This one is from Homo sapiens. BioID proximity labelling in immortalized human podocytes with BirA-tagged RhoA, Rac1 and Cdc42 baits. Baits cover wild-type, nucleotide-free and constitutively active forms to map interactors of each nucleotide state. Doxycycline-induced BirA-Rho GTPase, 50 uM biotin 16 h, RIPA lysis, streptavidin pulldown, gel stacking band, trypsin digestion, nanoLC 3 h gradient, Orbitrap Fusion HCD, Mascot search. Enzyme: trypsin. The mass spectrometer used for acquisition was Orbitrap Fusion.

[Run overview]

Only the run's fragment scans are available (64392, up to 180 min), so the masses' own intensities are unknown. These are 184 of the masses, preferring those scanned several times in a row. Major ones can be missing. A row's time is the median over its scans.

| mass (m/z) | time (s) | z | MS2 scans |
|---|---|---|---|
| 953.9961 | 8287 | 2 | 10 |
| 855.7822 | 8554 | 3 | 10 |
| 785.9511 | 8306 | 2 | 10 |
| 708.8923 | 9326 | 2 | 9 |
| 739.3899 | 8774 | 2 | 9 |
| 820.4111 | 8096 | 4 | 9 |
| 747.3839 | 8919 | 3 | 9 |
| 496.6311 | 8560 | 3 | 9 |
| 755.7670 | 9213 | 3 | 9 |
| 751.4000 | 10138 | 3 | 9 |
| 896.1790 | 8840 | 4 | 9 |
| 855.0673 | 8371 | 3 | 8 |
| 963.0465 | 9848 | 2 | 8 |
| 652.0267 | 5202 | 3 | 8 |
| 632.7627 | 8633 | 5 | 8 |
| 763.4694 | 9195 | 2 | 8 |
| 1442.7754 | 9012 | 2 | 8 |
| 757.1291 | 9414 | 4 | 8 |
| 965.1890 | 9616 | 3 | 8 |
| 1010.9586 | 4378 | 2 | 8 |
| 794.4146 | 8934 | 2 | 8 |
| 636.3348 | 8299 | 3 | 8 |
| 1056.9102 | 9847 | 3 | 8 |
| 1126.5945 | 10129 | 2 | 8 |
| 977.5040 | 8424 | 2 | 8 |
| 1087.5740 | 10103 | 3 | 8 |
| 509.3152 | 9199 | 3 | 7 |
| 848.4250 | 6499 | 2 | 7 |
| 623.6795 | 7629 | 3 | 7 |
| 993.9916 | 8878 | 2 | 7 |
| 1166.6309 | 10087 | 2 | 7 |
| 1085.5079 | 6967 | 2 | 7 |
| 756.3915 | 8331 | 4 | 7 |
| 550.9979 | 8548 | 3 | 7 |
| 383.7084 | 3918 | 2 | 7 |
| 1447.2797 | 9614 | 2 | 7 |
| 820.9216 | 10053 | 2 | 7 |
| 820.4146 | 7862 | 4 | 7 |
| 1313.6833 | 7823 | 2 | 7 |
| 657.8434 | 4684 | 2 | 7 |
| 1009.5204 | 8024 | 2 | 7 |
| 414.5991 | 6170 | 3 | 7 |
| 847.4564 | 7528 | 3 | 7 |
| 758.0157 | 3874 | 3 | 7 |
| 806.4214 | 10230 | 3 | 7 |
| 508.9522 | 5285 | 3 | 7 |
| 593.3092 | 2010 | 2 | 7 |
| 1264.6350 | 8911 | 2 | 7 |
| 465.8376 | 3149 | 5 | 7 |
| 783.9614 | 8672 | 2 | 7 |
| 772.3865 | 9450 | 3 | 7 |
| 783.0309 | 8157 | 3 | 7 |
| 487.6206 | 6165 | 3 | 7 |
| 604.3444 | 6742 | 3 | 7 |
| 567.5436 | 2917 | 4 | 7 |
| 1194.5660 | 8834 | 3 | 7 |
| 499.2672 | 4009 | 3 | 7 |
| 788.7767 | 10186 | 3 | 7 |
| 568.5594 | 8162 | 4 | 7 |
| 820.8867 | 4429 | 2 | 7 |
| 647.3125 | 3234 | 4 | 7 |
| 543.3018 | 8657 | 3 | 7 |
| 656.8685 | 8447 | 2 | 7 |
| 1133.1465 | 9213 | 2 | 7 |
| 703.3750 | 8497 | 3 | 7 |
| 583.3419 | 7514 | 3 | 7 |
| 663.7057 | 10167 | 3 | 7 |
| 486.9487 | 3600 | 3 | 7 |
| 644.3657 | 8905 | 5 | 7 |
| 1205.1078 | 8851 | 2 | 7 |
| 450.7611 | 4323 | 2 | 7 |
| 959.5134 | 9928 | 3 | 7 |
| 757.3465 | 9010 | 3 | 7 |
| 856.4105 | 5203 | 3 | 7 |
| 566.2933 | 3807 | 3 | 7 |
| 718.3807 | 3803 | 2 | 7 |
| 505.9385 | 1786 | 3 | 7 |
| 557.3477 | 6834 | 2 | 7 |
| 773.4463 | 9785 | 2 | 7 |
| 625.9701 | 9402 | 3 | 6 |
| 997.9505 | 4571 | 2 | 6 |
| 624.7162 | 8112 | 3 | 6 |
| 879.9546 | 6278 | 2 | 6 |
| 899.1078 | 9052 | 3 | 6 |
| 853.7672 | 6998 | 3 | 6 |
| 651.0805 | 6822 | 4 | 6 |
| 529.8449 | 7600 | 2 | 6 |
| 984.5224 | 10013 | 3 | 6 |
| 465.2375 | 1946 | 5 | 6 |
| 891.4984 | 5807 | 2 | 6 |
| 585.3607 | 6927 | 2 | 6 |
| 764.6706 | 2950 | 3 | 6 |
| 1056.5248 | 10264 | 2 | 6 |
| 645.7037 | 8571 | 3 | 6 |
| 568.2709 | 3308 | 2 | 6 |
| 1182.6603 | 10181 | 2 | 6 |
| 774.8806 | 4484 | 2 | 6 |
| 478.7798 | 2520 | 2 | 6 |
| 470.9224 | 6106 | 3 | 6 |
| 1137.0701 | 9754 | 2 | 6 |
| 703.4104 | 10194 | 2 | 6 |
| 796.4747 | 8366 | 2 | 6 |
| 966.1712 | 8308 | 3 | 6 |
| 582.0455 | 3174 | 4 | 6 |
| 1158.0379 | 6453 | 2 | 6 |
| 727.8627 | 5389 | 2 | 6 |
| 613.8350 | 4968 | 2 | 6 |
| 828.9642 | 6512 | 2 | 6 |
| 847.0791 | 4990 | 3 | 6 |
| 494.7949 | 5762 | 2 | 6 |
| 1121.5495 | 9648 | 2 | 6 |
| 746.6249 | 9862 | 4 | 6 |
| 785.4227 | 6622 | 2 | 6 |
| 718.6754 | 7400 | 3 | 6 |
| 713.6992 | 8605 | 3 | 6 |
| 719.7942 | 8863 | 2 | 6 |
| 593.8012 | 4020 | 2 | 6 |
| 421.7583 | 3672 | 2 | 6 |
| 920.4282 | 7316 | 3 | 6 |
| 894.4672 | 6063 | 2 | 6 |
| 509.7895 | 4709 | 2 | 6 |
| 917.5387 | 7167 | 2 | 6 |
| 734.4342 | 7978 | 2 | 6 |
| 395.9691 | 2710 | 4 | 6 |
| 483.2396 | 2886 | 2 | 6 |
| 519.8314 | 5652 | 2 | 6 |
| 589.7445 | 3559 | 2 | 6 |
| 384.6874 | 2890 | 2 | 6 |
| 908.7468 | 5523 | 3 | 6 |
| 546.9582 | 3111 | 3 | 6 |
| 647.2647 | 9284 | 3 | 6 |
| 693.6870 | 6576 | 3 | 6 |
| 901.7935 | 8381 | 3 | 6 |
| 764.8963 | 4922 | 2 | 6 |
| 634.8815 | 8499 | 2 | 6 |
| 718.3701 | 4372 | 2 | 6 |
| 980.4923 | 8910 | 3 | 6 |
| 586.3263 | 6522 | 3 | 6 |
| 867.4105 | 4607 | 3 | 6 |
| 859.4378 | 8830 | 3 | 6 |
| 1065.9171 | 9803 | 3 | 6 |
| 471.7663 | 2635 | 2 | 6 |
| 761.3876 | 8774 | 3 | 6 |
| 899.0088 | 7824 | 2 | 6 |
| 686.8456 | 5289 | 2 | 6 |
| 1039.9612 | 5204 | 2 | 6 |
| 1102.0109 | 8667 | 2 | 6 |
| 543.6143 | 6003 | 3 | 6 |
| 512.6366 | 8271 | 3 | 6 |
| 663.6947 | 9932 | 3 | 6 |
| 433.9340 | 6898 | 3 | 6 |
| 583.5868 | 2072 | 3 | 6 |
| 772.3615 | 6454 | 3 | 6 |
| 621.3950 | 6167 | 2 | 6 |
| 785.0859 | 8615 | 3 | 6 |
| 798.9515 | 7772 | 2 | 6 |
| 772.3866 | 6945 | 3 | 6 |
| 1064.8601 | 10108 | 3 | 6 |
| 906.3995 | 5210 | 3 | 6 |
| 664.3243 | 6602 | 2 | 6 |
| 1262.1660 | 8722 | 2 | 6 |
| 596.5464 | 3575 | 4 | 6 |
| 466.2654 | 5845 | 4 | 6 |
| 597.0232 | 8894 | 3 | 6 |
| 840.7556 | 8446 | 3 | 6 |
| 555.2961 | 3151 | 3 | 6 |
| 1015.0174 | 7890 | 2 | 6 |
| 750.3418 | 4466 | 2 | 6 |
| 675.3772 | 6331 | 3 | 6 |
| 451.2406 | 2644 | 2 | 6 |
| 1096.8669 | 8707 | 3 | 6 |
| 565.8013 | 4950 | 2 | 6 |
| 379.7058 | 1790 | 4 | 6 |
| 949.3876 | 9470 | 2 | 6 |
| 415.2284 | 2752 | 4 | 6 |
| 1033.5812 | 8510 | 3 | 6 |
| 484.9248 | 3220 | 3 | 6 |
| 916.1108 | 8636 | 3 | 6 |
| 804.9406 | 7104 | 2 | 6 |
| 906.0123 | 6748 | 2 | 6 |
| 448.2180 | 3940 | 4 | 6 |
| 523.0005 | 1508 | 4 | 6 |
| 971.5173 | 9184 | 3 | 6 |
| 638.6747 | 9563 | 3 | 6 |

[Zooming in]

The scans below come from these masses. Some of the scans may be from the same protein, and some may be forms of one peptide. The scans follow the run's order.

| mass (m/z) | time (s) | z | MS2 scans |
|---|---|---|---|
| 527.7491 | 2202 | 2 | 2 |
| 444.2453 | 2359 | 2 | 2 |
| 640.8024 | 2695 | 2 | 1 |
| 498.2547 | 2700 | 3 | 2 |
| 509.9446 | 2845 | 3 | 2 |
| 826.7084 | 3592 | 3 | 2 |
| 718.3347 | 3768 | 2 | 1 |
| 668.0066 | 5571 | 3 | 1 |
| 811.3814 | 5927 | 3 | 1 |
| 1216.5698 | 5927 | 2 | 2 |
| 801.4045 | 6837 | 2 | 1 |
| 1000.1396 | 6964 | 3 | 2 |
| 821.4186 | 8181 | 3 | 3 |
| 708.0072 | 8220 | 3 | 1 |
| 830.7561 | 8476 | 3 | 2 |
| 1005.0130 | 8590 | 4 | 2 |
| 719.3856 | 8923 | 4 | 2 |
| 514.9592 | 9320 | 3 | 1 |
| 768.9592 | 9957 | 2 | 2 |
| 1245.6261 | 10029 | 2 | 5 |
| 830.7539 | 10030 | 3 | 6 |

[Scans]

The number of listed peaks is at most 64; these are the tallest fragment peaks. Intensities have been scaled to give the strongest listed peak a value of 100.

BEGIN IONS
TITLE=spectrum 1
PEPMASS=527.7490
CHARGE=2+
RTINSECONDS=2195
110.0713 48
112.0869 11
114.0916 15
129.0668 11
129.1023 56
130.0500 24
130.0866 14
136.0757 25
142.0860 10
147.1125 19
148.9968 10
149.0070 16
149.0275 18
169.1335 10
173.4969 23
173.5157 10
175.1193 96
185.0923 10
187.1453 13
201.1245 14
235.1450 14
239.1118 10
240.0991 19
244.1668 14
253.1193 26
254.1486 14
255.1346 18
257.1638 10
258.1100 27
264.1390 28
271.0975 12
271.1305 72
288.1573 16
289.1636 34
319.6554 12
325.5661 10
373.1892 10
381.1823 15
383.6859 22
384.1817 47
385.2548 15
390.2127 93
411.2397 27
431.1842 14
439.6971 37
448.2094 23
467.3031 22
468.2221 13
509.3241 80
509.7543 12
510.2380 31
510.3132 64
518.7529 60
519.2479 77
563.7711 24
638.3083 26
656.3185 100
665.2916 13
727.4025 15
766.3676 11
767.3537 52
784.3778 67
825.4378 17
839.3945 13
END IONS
Ranked matches:
* (fo)-LEQEHTNR | probable, 85%
* none of these | unlikely, 15%
From: STE20-like serine/threonine-protein kinase (SLK, Q9H2G2)
Interpreted peaks: 656.3185 y5, 175.1193 y1, 390.2127 y3, 271.1305 b2, 784.3778 y6, 518.7529 prec-H2O++, 767.3537 y6-NH3, 110.0713 imm(H), 384.1817 y6-NH3++, 289.1636 y2, 510.2380 y4-NH3, 264.1390 y4++, 258.1100 int(EQ), 253.1193 b2-H2O, 638.3083 y5-H2O, 448.2094 y7-H2O++, 383.6859 y6-H2O++, 240.0991 int(EQ-H2O), 255.1346 y4-H2O++, 381.1823 b3-H2O, 114.0916 a1, 665.2916 b5, 319.6554 y5-H2O++, 112.0869 imm(R-NH3), 766.3676 y6-H2O, 373.1892 y3-NH3, 142.0860 b1

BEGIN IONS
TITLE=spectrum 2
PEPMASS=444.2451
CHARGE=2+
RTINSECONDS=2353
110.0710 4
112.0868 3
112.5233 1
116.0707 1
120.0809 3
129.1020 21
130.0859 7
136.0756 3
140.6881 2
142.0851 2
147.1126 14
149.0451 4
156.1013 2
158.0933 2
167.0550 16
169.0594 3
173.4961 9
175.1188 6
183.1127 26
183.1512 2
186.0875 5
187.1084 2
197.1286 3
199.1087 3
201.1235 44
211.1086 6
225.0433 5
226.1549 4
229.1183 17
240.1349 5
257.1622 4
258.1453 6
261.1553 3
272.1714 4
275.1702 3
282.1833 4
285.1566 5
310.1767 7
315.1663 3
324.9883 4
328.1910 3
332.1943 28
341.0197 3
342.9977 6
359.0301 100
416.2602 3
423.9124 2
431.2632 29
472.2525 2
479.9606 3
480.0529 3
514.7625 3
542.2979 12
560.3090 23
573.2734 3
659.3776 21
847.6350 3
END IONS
Ranked matches:
* EVVEVGQK | confident, 99%
From: STE20-like serine/threonine-protein kinase (SLK, Q9H2G2)
Interpreted peaks: 201.1235 a2, 431.2632 y4, 332.1943 y3, 560.3090 y5, 659.3776 y6, 129.1020 y1-H2O, 229.1183 b2, 147.1126 y1, 542.2979 y5-H2O, 130.0859 y1-NH3, 310.1767 b3-H2O, 258.1453 y2-NH3, 211.1086 b2-H2O, 186.0875 int(GQ), 285.1566 int(VGQ), 257.1622 y2-H2O, 315.1663 y3-NH3, 275.1702 y2, 328.1910 b3, 158.0933 int(GQ-CO)

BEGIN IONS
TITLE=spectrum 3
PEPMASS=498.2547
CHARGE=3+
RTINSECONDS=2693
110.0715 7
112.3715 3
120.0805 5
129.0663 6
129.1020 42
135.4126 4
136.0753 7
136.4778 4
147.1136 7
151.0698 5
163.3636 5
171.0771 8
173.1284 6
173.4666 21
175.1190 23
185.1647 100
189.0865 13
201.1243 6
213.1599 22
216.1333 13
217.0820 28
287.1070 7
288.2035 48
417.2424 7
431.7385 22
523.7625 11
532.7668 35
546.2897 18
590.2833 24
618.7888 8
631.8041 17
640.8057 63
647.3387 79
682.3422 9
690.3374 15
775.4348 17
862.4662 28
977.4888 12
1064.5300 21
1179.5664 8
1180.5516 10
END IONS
Ranked matches:
* IVTDSDSKTEELR | confident, 99%
From: STE20-like serine/threonine-protein kinase (SLK, Q9H2G2)
Interpreted peaks: 185.1647 a2, 647.3387 y5, 640.8057 y11++, 288.2035 y2, 532.7668 y9++, 862.4662 y7, 217.0820 int(TD), 590.2833 y10++, 175.1190 y1, 213.1599 b2, 431.7385 y7++, 1064.5300 y9, 546.2897 y4, 775.4348 y6, 631.8041 y11-H2O++, 690.3374 y12++, 216.1333 int(SK), 189.0865 int(TD-CO), 977.4888 y8, 523.7625 y9-H2O++, 1179.5664 y10, 417.2424 y3, 201.1243 int(VT), 173.1284 int(VT-CO)

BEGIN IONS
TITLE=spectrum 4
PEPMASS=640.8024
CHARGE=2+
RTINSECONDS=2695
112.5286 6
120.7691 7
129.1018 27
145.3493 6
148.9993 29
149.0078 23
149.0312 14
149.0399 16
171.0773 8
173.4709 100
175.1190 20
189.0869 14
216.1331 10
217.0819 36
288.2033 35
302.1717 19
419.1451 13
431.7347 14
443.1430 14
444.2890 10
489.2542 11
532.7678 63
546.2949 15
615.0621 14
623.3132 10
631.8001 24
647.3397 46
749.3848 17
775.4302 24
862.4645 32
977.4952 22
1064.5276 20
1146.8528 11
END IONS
Relative to scan 3, this peptide measures about 212.15 Da lighter. Shared peaks include scan 3's y4, y5, y6, y7, y7++, y8, y9 and y9++.
Ranked matches:
* TDSDSKTEELR | confident, 99%
From: STE20-like serine/threonine-protein kinase (SLK, Q9H2G2)
Interpreted peaks: 532.7678 y9++, 647.3397 y5, 217.0819 b2, 288.2033 y2, 862.4645 y7, 631.8001 prec-H2O++, 775.4302 y6, 977.4952 y8, 1064.5276 y9, 175.1190 y1, 546.2949 y4, 431.7347 y7++, 189.0869 a2, 419.1451 b4, 489.2542 y8++

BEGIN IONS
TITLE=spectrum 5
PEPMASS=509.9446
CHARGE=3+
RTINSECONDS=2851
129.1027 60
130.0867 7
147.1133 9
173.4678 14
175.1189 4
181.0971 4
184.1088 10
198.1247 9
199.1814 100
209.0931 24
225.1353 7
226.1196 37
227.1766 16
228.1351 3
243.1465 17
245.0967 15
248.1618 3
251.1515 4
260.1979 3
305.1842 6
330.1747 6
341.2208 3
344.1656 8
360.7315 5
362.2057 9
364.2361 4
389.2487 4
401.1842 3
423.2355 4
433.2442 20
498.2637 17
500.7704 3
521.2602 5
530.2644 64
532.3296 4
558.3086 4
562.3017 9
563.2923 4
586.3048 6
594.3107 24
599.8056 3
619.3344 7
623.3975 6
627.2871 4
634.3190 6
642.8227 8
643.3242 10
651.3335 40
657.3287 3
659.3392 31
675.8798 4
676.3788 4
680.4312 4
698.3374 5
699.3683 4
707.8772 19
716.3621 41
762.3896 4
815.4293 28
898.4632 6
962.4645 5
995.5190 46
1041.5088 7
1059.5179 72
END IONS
Ranked matches:
* LINKPM(ox)VGPEAGGTK | confident, 99%
From: STE20-like serine/threonine-protein kinase (SLK, Q9H2G2)
Interpreted peaks: 199.1814 a2, 1059.5179 y11, 530.2644 y11++, 129.1027 y1-H2O, 995.5190 y11-CH4SO, 716.3621 y8, 651.3335 y13++, 659.3392 y7, 815.4293 y9, 594.3107 y12++, 433.2442 y5, 707.8772 y14++, 498.2637 y11-CH4SO++, 243.1465 int(NK), 227.1766 b2, 245.0967 int(PM(ox)), 643.3242 y13-NH3++ iso1, 147.1133 y1, 362.2057 y4, 642.8227 y13-NH3++, 344.1656 int(PM(ox)V), 619.3344 y13-CH4SO++, 1041.5088 y11-H2O, 130.0867 y1-NH3, 305.1842 y3, 330.1747 y7++, 898.4632 y10-CH4SO, 521.2602 y11-H2O++, 962.4645 y10, 676.3788 y14-CH4SO++ iso1, 627.2871 int(PM(ox)VGPE), 699.3683 y14-NH3++, 675.8798 y14-CH4SO++, 341.2208 b3, 228.1351 int(IN), 248.1618 y2

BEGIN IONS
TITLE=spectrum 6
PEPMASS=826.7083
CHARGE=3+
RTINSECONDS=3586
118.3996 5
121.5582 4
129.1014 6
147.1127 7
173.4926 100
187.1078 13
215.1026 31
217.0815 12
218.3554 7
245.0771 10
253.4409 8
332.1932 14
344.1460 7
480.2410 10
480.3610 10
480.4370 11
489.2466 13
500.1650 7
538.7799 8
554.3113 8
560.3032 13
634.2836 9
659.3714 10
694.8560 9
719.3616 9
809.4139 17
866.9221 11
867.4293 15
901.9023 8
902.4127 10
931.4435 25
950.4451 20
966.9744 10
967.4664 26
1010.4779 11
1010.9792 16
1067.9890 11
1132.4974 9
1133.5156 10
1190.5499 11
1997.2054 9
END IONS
Against scan 2, this peptide measures about 1590.63 Da heavier. The peaks in common include that scan's y1, y3, y5 and y6.
Ranked matches:
* VDEDSAEDTQSNDGKEVVEVGQK | confident, 99%
From: STE20-like serine/threonine-protein kinase (SLK, Q9H2G2)
Interpreted peaks: 215.1026 b2, 931.4435 y17++, 809.4139 y15++, 1010.9792 y19++ iso1, 867.4293 y16++ iso1, 332.1932 y3, 560.3032 y5, 187.1078 a2, 1067.9890 y20++, 866.9221 y16++, 1010.4779 y19++, 659.3714 y6, 694.8560 y13++, 344.1460 b3, 147.1127 y1, 129.1014 y1-H2O

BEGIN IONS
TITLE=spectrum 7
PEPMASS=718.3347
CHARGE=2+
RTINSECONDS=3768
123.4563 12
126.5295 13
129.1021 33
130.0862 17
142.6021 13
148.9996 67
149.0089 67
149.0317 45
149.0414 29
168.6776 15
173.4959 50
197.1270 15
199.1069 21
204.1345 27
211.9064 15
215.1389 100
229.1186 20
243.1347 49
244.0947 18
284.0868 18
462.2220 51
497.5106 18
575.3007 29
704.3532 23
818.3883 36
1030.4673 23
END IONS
Ranked matches:
* EIVEM(ox)NEIEEGK | confident, 99%
From: STE20-like serine/threonine-protein kinase (SLK, Q9H2G2)
Interpreted peaks: 215.1389 a2, 462.2220 y4, 243.1347 b2, 818.3883 y7, 129.1021 y1-H2O, 575.3007 y5, 204.1345 y2, 704.3532 y6, 1030.4673 y9-CH4SO, 229.1186 int(VE), 244.0947 int(NE), 130.0862 y1-NH3

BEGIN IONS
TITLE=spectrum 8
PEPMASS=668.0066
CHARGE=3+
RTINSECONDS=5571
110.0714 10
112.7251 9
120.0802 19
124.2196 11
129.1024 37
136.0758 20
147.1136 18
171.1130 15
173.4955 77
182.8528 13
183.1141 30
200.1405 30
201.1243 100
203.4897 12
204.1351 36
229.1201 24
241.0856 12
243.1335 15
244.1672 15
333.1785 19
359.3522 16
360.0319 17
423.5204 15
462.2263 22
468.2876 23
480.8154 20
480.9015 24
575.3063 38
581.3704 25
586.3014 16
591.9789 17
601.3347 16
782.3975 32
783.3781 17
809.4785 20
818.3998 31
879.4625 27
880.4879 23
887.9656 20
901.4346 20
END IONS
Relative to scan 7, this peptide measures about 566.34 Da heavier. Shared peaks include that scan's y2, y4, y5 and y7. Shifted by that mass: that scan's b2 to 809.4785 (b7 here).
Ranked matches:
* EVPIKEIVEM(ox)NEIEEGK | confident, 99%
From: STE20-like serine/threonine-protein kinase (SLK, Q9H2G2)
Interpreted peaks: 201.1243 a2, 575.3063 y5, 129.1024 y1-H2O, 204.1351 y2, 782.3975 y13++, 818.3998 y7, 581.3704 int(PIKEI), 229.1201 b2, 468.2876 int(PIKE), 462.2263 y4, 809.4785 b7, 901.4346 y8-CH4SO, 333.1785 y3, 147.1136 y1

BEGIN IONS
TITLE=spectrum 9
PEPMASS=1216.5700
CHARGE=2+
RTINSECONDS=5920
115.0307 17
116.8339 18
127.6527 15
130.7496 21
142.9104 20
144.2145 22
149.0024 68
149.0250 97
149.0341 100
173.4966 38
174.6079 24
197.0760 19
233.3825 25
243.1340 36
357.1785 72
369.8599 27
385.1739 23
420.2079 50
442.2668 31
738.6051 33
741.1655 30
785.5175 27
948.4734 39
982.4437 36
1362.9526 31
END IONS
Ranked matches:
* LENLPDTEDQETVDINSVSEGK | possible, 60%
* none of these | possible, 40%
From: STE20-like serine/threonine-protein kinase (SLK, Q9H2G2), if the peptide is right
Interpreted peaks: 357.1785 b3, 420.2079 y4, 948.4734 y9, 243.1340 b2

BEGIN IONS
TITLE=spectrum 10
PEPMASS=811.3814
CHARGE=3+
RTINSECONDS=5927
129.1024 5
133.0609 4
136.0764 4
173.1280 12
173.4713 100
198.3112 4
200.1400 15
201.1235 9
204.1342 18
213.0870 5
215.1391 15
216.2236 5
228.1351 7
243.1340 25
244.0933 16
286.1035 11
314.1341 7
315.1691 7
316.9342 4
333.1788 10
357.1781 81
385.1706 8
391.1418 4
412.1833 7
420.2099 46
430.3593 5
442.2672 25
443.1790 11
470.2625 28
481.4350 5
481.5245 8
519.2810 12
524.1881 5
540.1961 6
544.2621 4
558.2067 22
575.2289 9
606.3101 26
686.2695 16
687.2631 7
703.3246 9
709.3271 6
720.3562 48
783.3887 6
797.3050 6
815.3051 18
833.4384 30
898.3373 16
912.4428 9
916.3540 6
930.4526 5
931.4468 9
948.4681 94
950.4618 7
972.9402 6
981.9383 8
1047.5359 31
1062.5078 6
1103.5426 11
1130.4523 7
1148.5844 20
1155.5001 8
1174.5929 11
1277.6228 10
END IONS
Ranked matches:
* LENLPDTEDQETVDINSVSEGK | confident, 99%
From: STE20-like serine/threonine-protein kinase (SLK, Q9H2G2)
Interpreted peaks: 948.4681 y9, 357.1781 b3, 720.3562 y7, 420.2099 y4, 1047.5359 y10, 833.4384 y8, 470.2625 b4, 606.3101 y6, 442.2672 a4, 243.1340 b2, 558.2067 int(PDTED), 1148.5844 y11, 204.1342 y2, 686.2695 int(PDTEDQ), 244.0933 int(EN), 215.1391 a2, 200.1400 int(NL-CO), 173.1280 int(TV-CO), 519.2810 y5, 443.1790 int(PDTE), 1277.6228 y12, 333.1788 y3, 912.4428 b8, 201.1235 int(TV), 703.3246 y7-NH3, 931.4468 y9-NH3, 981.9383 y18++, 228.1351 int(NL), 315.1691 y3-H2O, 314.1341 int(PDT), 783.3887 b7, 972.9402 y18-H2O++, 213.0870 int(PD), 129.1024 y1-H2O, 930.4526 y9-H2O

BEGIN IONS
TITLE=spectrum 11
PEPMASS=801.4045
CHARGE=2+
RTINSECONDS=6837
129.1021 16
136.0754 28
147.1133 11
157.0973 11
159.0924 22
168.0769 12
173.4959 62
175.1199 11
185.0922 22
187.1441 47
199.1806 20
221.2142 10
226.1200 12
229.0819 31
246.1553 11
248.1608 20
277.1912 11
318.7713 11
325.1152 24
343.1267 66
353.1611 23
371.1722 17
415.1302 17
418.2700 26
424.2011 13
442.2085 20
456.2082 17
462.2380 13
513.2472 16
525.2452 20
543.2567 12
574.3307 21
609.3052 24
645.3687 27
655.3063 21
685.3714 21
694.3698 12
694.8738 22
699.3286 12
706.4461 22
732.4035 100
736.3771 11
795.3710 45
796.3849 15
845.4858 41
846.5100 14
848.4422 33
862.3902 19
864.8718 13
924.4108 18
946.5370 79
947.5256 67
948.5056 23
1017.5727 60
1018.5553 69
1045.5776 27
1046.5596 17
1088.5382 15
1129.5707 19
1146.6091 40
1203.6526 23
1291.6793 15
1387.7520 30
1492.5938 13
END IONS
Ranked matches:
* (fo)-EANIQAVDSEVGLTK | probable, 90%
From: STE20-like serine/threonine-protein kinase (SLK, Q9H2G2)
Interpreted peaks: 1018.5553 y10, 343.1267 b3, 1146.6091 y11, 848.4422 y8, 229.0819 b2, 418.2700 y4, 325.1152 b3-H2O, 655.3063 b6, 248.1608 y2, 1129.5707 y11-NH3, 456.2082 b4, 129.1021 y1-H2O, 736.3771 b7-H2O, 147.1133 y1

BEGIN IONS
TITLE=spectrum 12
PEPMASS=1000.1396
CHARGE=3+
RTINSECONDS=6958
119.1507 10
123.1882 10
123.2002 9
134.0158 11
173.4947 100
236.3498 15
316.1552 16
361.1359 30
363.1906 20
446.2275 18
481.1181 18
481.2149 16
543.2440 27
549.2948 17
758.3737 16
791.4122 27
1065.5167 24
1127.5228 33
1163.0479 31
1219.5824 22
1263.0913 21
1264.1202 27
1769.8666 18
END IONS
Ranked matches:
* ASSDLSIASSEEDKLSQNAC(cm)ILESVSEK | probable, 90%
From: STE20-like serine/threonine-protein kinase (SLK, Q9H2G2)
Interpreted peaks: 1127.5228 y20++, 1163.0479 y21++, 361.1359 b4, 791.4122 y7, 543.2440 b6-H2O, 1065.5167 y9, 1219.5824 y22++, 1263.0913 y23++, 363.1906 y3, 549.2948 y5, 758.3737 b15-H2O++

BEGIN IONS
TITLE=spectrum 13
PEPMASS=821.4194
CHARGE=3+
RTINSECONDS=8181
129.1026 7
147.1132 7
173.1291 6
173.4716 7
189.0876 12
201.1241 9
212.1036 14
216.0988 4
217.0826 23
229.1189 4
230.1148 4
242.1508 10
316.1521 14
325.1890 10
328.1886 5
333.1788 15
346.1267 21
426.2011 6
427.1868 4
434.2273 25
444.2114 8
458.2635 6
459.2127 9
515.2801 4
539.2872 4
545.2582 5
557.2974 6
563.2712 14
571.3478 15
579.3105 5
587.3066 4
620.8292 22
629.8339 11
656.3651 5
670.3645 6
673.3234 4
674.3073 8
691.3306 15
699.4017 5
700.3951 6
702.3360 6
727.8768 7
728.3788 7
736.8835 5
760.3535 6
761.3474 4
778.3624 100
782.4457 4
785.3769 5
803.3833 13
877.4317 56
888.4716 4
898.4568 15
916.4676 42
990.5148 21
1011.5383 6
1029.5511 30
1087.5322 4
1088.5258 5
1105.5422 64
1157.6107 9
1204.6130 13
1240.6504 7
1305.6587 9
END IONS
Ranked matches:
* SEEIKDTILQTVDLVSQETGEK | confident, 99%
From: STE20-like serine/threonine-protein kinase (SLK, Q9H2G2)
Interpreted peaks: 778.3624 y7, 1105.5422 y10, 877.4317 y8, 916.4676 b8, 1029.5511 b9, 434.2273 y4, 217.0826 b2, 620.8292 b11-H2O++, 346.1267 b3, 990.5148 y9, 898.4568 b8-H2O, 333.1788 y3, 691.3306 y6, 563.2712 y5, 212.1036 int(QT-H2O), 316.1521 y3-NH3, 803.3833 b7, 1204.6130 y11, 189.0876 a2, 629.8339 b11++, 242.1508 int(LQ), 1305.6587 y12, 1157.6107 b10, 459.2127 b4, 201.1241 int(TV), 674.3073 y6-NH3, 444.2114 int(QTVD), 147.1132 y1, 728.3788 b13-H2O++ iso1, 129.1026 y1-H2O, 727.8768 b13-H2O++, 1240.6504 b11-H2O, 173.1291 int(TV-CO), 458.2635 int(IKDT), 702.3360 b6, 1011.5383 b9-H2O, 670.3645 b12-H2O++, 760.3535 y7-H2O, 328.1886 int(VDL), 579.3105 b10++, 545.2582 y5-H2O, 785.3769 b7-H2O, 736.8835 b13++, 1088.5258 y10-NH3, 673.3234 y6-H2O, 1087.5322 y10-H2O, 515.2801 b9++, 888.4716 a8, 230.1148 int(QT), 229.1189 int(DL), 216.0988 int(SQ), 587.3066 b5

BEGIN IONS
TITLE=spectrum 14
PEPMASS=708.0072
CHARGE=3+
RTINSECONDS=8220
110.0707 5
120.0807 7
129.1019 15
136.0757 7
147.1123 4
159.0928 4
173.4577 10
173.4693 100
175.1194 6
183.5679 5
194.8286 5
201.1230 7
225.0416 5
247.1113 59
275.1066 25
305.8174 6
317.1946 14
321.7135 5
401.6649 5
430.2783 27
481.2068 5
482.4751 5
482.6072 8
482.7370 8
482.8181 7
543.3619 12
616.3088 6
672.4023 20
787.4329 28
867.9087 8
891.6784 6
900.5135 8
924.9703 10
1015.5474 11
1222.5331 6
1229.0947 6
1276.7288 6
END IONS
Ranked matches:
* C(cm)ILC(cm)SKDEVDLDELLAAR | confident, 99%
From: DEP domain-containing protein 1B (DEPDC1B, Q8WUY9)
Interpreted peaks: 247.1113 a2, 787.4329 y7, 430.2783 y4, 275.1066 b2, 672.4023 y6, 317.1946 y3, 543.3619 y5, 1015.5474 y9, 900.5135 y8, 867.9087 y15++, 175.1194 y1

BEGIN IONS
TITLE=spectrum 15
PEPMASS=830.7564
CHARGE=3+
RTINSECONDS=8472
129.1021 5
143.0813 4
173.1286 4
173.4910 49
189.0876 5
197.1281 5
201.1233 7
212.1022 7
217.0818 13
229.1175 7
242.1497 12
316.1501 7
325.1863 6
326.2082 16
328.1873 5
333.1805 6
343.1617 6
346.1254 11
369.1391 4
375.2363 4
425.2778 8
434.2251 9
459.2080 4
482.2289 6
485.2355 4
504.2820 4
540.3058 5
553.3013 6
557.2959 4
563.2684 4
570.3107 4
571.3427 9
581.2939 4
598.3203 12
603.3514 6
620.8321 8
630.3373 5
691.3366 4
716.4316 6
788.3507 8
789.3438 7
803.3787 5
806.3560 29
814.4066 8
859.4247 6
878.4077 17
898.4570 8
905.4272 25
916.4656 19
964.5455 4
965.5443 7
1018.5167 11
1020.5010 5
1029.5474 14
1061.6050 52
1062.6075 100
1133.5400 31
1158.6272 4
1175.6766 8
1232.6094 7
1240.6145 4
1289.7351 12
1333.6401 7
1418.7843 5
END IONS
Compared with scan 13, the neutral mass is about 28.01 Da heavier. Shared peaks include that scan's b4, b7, b8, b9, y3, y4, y5 and y6. Moved by the same mass: that scan's y7 to 806.3560, y8 to 905.4272, y9 to 1018.5167, y10 to 1133.5400, y11 to 1232.6094.
Ranked matches:
* SEEIKDTILQTVDLVS(fo)QETGEK | probable, 90%
From: STE20-like serine/threonine-protein kinase (SLK, Q9H2G2)
Interpreted peaks: 1133.5400 y10, 806.3560 y7, 905.4272 y8, 916.4656 b8, 1029.5474 b9, 217.0818 b2, 346.1254 b3, 1018.5167 y9, 434.2251 y4, 620.8321 b11-H2O++, 788.3507 y7-H2O, 898.4570 b8-H2O, 1232.6094 y11, 316.1501 y3-NH3, 1333.6401 y12, 333.1805 y3, 343.1617 b6-NH3++, 129.1021 y1-H2O, 1020.5010 b18-NH3++, 189.0876 a2, 328.1873 int(VDL), 803.3787 b7, 691.3366 y6, 563.2684 y5, 459.2080 b4, 570.3107 b10-H2O++

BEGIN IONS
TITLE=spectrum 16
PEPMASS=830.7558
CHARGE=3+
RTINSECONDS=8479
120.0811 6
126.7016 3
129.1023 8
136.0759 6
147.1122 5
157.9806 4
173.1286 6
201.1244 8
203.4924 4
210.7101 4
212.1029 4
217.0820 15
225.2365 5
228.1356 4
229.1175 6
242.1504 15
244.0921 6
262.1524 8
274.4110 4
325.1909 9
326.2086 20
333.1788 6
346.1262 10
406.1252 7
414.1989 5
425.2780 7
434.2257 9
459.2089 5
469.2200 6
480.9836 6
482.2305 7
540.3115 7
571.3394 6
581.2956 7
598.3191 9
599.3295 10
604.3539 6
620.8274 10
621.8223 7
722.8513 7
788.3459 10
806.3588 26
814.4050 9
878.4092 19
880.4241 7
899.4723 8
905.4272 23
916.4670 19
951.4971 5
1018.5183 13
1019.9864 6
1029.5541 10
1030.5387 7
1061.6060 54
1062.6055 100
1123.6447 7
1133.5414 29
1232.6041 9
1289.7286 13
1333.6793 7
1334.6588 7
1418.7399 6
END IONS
The same precursor as scan 15 and at about the same time. Shared peaks include scan 15's b9, y3, y4, y7, y8, y9, y10 and y11.
Ranked matches:
* SEEIKDTILQTVDLVS(fo)QETGEK | probable, 85%
* none of these | unlikely, 15%
From: STE20-like serine/threonine-protein kinase (SLK, Q9H2G2)
Interpreted peaks: 1133.5414 y10, 806.3588 y7, 905.4272 y8, 916.4670 b8, 217.0820 b2, 1018.5183 y9, 1029.5541 b9, 788.3459 y7-H2O, 620.8274 b11-H2O++, 346.1262 b3, 434.2257 y4, 1232.6041 y11, 129.1023 y1-H2O, 722.8513 y13-NH3++, 333.1788 y3, 459.2089 b4, 147.1122 y1

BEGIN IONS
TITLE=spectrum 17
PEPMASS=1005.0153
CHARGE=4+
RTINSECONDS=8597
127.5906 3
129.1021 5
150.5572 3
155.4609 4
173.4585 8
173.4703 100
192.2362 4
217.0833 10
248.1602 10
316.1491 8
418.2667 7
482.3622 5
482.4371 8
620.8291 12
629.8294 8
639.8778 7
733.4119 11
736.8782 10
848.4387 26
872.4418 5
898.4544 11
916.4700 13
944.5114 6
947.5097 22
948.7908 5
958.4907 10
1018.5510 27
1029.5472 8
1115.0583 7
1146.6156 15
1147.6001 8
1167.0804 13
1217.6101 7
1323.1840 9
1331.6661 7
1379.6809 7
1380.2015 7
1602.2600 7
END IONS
Against scan 13, the neutral mass is about 1554.80 Da heavier. The peaks in common include scan 13's b2, b8, b9, b11++ and b13++.
Ranked matches:
* SEEIKDTILQTVDLVSQETGEKEANIQAVDSEVGLTK | probable, 90%
From: STE20-like serine/threonine-protein kinase (SLK, Q9H2G2)
Interpreted peaks: 1018.5510 y10, 848.4387 y8, 947.5097 y9, 1146.6156 y11, 1167.0804 y22++, 916.4700 b8, 620.8291 b11-H2O++, 898.4544 b8-H2O, 733.4119 y7, 248.1602 y2, 736.8782 b13++, 217.0833 b2, 1029.5472 b9, 316.1491 int(TVD), 629.8294 b11++, 1115.0583 y21-NH3++, 1380.2015 y26++, 418.2667 y4, 1379.6809 b25++, 129.1021 y1-H2O

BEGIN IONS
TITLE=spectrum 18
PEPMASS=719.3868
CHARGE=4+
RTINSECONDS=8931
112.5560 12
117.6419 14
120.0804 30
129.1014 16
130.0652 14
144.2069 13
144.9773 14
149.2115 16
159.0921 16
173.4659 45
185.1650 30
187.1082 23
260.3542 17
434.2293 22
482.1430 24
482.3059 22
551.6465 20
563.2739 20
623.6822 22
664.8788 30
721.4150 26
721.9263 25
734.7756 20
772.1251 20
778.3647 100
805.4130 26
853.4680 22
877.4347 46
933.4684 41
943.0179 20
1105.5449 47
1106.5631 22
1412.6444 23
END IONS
Ranked matches:
* LIK(cm)SEEIKDTILQTVDLVSQETGEK | unlikely, 20%
* LIKSEEIK(cm)DTILQTVDLVSQETGEK | unlikely, 15%
* none of these | likely, 65%
Same sequence; the site is what is uncertain.
From: STE20-like serine/threonine-protein kinase (SLK, Q9H2G2), if the peptide is right
Interpreted peaks, assuming the first: 778.3647 y7, 1105.5449 y10, 877.4347 y8, 664.8788 b11++, 721.4150 b12++, 187.1082 int(VS), 482.3059 b4-H2O, 434.2293 y4, 853.4680 b7-H2O, 943.0179 b16++, 563.2739 y5

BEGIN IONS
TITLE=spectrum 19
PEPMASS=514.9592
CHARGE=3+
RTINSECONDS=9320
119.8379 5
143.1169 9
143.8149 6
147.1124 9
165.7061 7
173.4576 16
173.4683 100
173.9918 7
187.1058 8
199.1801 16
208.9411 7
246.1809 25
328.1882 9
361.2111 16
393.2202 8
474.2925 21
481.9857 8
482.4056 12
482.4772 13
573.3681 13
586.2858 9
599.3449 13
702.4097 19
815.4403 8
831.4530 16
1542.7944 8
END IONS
Ranked matches:
* ILGLDSLEEVLDVK | confident, 99%
From: DEP domain-containing protein 1B (DEPDC1B, Q8WUY9)
Interpreted peaks: 246.1809 y2, 474.2925 y4, 702.4097 y6, 361.2111 y3, 831.4530 y7, 199.1801 a2, 573.3681 y5, 599.3449 b6, 147.1124 y1, 328.1882 int(VLD)

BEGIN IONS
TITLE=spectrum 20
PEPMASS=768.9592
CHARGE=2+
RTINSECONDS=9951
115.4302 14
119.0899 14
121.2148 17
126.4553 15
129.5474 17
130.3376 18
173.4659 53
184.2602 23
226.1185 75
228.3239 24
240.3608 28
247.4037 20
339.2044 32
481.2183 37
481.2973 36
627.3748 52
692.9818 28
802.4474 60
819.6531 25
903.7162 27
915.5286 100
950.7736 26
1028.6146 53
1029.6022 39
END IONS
Ranked matches:
* GLLPQILENLLSAR | probable, 90%
From: DNA polymerase delta catalytic subunit (POLD1, P28340)
Interpreted peaks: 915.5286 y8, 802.4474 y7, 1028.6146 y9, 627.3748 y11++, 339.2044 int(LPQ)

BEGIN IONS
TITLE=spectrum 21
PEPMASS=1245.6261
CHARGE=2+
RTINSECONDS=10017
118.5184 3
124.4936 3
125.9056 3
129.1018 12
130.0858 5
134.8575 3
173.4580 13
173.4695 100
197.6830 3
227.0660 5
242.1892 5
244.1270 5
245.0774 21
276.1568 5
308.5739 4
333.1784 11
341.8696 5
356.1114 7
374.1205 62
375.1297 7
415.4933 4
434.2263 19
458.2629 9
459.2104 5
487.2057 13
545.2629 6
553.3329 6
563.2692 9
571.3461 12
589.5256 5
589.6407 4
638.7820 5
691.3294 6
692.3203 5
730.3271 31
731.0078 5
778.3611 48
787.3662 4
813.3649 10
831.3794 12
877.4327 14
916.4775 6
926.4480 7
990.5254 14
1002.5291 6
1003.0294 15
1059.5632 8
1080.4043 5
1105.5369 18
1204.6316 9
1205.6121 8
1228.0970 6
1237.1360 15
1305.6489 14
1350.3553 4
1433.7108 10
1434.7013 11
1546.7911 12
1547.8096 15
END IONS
The same neutral mass as scan 15, in a different charge state, but 26 min later. A modification may sit on another residue here, which would move the fragments between the two sites. The peaks in common include that scan's y3, y4, y5 and y6.
Ranked matches:
* (fo)-SEEIKDTILQTVDLVSQETGEK | probable, 85%
* none of these | unlikely, 15%
From: STE20-like serine/threonine-protein kinase (SLK, Q9H2G2)
Interpreted peaks: 374.1205 b3, 778.3611 y7, 730.3271 b6, 245.0774 b2, 434.2263 y4, 1105.5369 y10, 1305.6489 y12, 877.4327 y8, 487.2057 b4, 129.1018 y1-H2O, 1546.7911 y14, 831.3794 b7, 333.1784 y3, 813.3649 b7-H2O, 1433.7108 y13, 563.2692 y5, 458.2629 int(IKDT), 356.1114 b3-H2O, 926.4480 b8-H2O, 691.3294 y6, 1002.5291 y18++, 545.2629 y5-H2O, 459.2104 a4, 242.1892 int(IK), 227.0660 b2-H2O, 130.0858 y1-NH3, 276.1568 y2

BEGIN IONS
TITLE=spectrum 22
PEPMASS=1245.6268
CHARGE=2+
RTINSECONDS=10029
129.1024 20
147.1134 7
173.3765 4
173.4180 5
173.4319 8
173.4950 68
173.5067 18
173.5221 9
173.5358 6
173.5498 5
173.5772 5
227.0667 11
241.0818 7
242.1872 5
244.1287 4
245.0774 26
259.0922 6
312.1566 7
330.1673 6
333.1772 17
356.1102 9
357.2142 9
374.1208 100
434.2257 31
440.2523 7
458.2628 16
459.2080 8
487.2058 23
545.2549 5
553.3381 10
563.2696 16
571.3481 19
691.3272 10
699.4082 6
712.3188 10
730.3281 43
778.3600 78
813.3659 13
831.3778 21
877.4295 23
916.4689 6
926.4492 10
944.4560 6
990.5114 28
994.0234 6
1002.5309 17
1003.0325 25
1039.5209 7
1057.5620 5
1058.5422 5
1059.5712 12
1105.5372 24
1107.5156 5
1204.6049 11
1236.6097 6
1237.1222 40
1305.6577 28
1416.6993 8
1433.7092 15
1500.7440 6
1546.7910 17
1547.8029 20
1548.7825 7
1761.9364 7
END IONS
The same precursor as scan 21 and at about the same time. Shared peaks include scan 21's y6, y7, y8, y10, y12, y13, y14 and y18++.
Ranked matches:
* (fo)-SEEIKDTILQTVDLVSQETGEK | probable, 85%
* S(fo)EEIKDTILQTVDLVSQETGEK | unlikely, 5%
Same sequence; the site is what is uncertain.
From: STE20-like serine/threonine-protein kinase (SLK, Q9H2G2)
Interpreted peaks, assuming the first: 374.1208 b3, 778.3600 y7, 730.3281 b6, 1237.1222 prec-NH3++, 434.2257 y4, 990.5114 y9, 1305.6577 y12, 245.0774 b2, 1003.0325 y18++ iso1, 1105.5372 y10, 877.4295 y8, 487.2058 b4, 831.3778 b7, 129.1024 y1-H2O, 1547.8029 y14 iso1, 333.1772 y3, 1546.7910 y14, 1002.5309 y18++, 563.2696 y5, 458.2628 int(IKDT), 1433.7092 y13, 813.3659 b7-H2O, 227.0667 b2-H2O, 1204.6049 y11, 926.4492 b8-H2O, 691.3272 y6, 712.3188 b6-H2O, 357.2142 int(IKD), 356.1102 b3-H2O, 1416.6993 y13-NH3, 459.2080 a4, 147.1134 y1, 312.1566 int(DTI-H2O), 241.0818 int(EE-H2O), 944.4560 b8, 330.1673 int(DTI), 994.0234 y18-NH3++, 916.4689 a8, 259.0922 int(EE), 1500.7440 b13, 242.1872 int(IK), 545.2549 y5-H2O, 244.1287 int(KD)

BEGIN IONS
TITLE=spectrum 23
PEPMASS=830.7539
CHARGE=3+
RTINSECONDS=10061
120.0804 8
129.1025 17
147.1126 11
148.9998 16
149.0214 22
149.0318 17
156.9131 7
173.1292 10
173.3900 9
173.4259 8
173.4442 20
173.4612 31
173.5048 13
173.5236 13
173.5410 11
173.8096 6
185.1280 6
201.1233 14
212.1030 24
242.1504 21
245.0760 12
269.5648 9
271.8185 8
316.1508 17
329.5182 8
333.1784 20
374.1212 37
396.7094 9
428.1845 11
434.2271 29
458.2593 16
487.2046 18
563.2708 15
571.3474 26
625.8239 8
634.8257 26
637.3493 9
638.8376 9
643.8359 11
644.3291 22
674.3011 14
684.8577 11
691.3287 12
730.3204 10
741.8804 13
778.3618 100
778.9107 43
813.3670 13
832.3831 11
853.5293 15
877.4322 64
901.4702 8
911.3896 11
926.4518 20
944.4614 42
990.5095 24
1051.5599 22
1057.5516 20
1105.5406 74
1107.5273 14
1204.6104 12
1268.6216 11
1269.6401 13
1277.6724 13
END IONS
The same neutral mass as scan 22, in a different charge state. The peaks in common include scan 22's y4, y5, y6, y7, y8, y9, y10 and y11.
Ranked matches:
* (fo)-SEEIKDTILQTVDLVSQETGEK | probable, 85%
* none of these | unlikely, 15%
From: STE20-like serine/threonine-protein kinase (SLK, Q9H2G2)
Interpreted peaks: 778.3618 y7, 1105.5406 y10, 877.4322 y8, 944.4614 b8, 374.1212 b3, 434.2271 y4, 634.8257 b11-H2O++, 990.5095 y9, 644.3291 y12-H2O++, 242.1504 int(LQ), 926.4518 b8-H2O, 333.1784 y3, 1057.5516 b9, 487.2046 b4, 129.1025 y1-H2O, 316.1508 y3-NH3, 458.2593 int(IKDT), 563.2708 y5, 674.3011 y6-NH3, 201.1233 int(TV), 741.8804 b13-H2O++, 1269.6401 b11-NH3, 813.3670 b7-H2O, 691.3287 y6, 245.0760 b2, 1204.6104 y11, 147.1126 y1, 643.8359 b11++, 684.8577 b12-NH3++, 173.1292 int(TV-CO), 730.3204 b6

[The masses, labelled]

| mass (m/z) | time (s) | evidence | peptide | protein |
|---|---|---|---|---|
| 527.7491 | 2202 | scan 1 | (fo)-LEQEHTNR | SLK |
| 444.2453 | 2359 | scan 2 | EVVEVGQK | SLK |
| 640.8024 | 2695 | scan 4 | TDSDSKTEELR | SLK |
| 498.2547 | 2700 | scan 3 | IVTDSDSKTEELR | SLK |
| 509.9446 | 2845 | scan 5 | LINKPM(ox)VGPEAGGTK | SLK |
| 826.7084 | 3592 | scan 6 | VDEDSAEDTQSNDGKEVVEVGQK | SLK |
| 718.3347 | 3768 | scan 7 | EIVEM(ox)NEIEEGK | SLK |
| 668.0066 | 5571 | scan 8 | EVPIKEIVEM(ox)NEIEEGK | SLK |
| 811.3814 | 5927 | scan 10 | LENLPDTEDQETVDINSVSEGK | SLK |
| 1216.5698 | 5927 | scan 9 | LENLPDTEDQETVDINSVSEGK (uncertain) | SLK, if the peptide is right |
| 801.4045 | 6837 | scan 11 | (fo)-EANIQAVDSEVGLTK | SLK |
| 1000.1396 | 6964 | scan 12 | ASSDLSIASSEEDKLSQNAC(cm)ILESVSEK | SLK |
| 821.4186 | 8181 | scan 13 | SEEIKDTILQTVDLVSQETGEK | SLK |
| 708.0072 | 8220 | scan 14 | C(cm)ILC(cm)SKDEVDLDELLAAR | DEPDC1B |
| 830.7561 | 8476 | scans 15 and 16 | SEEIKDTILQTVDLVS(fo)QETGEK | SLK |
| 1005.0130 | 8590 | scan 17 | SEEIKDTILQTVDLVSQETGEKEANIQAVDSEVGLTK | SLK |
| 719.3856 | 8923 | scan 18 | LIK(cm)SEEIKDTILQTVDLVSQETGEK (only a guess) | SLK, if the peptide is right |
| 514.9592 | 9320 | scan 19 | ILGLDSLEEVLDVK | DEPDC1B |
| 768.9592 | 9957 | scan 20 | GLLPQILENLLSAR | POLD1 |
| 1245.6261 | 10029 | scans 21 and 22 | (fo)-SEEIKDTILQTVDLVSQETGEK | SLK |
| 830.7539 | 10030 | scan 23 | (fo)-SEEIKDTILQTVDLVSQETGEK | SLK |

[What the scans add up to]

- Scans 1, 2, 3, 4, 5, 6, 7, 8, 10, 11, 12, 13, 15, 16, 17, 21, 22 and 23: 13 peptides of STE20-like serine/threonine-protein kinase (SLK, Q9H2G2). These scans cover residues 339-366, 430-451, 488-524, 561-615, 812-824 and 892-899 of its 1235 residues. Scans 9 and 18 may belong here too.
- Scans 14 and 19: 2 peptides of DEP domain-containing protein 1B (DEPDC1B, Q8WUY9). These scans cover residues 197-210 and 363-380 of its 529 residues.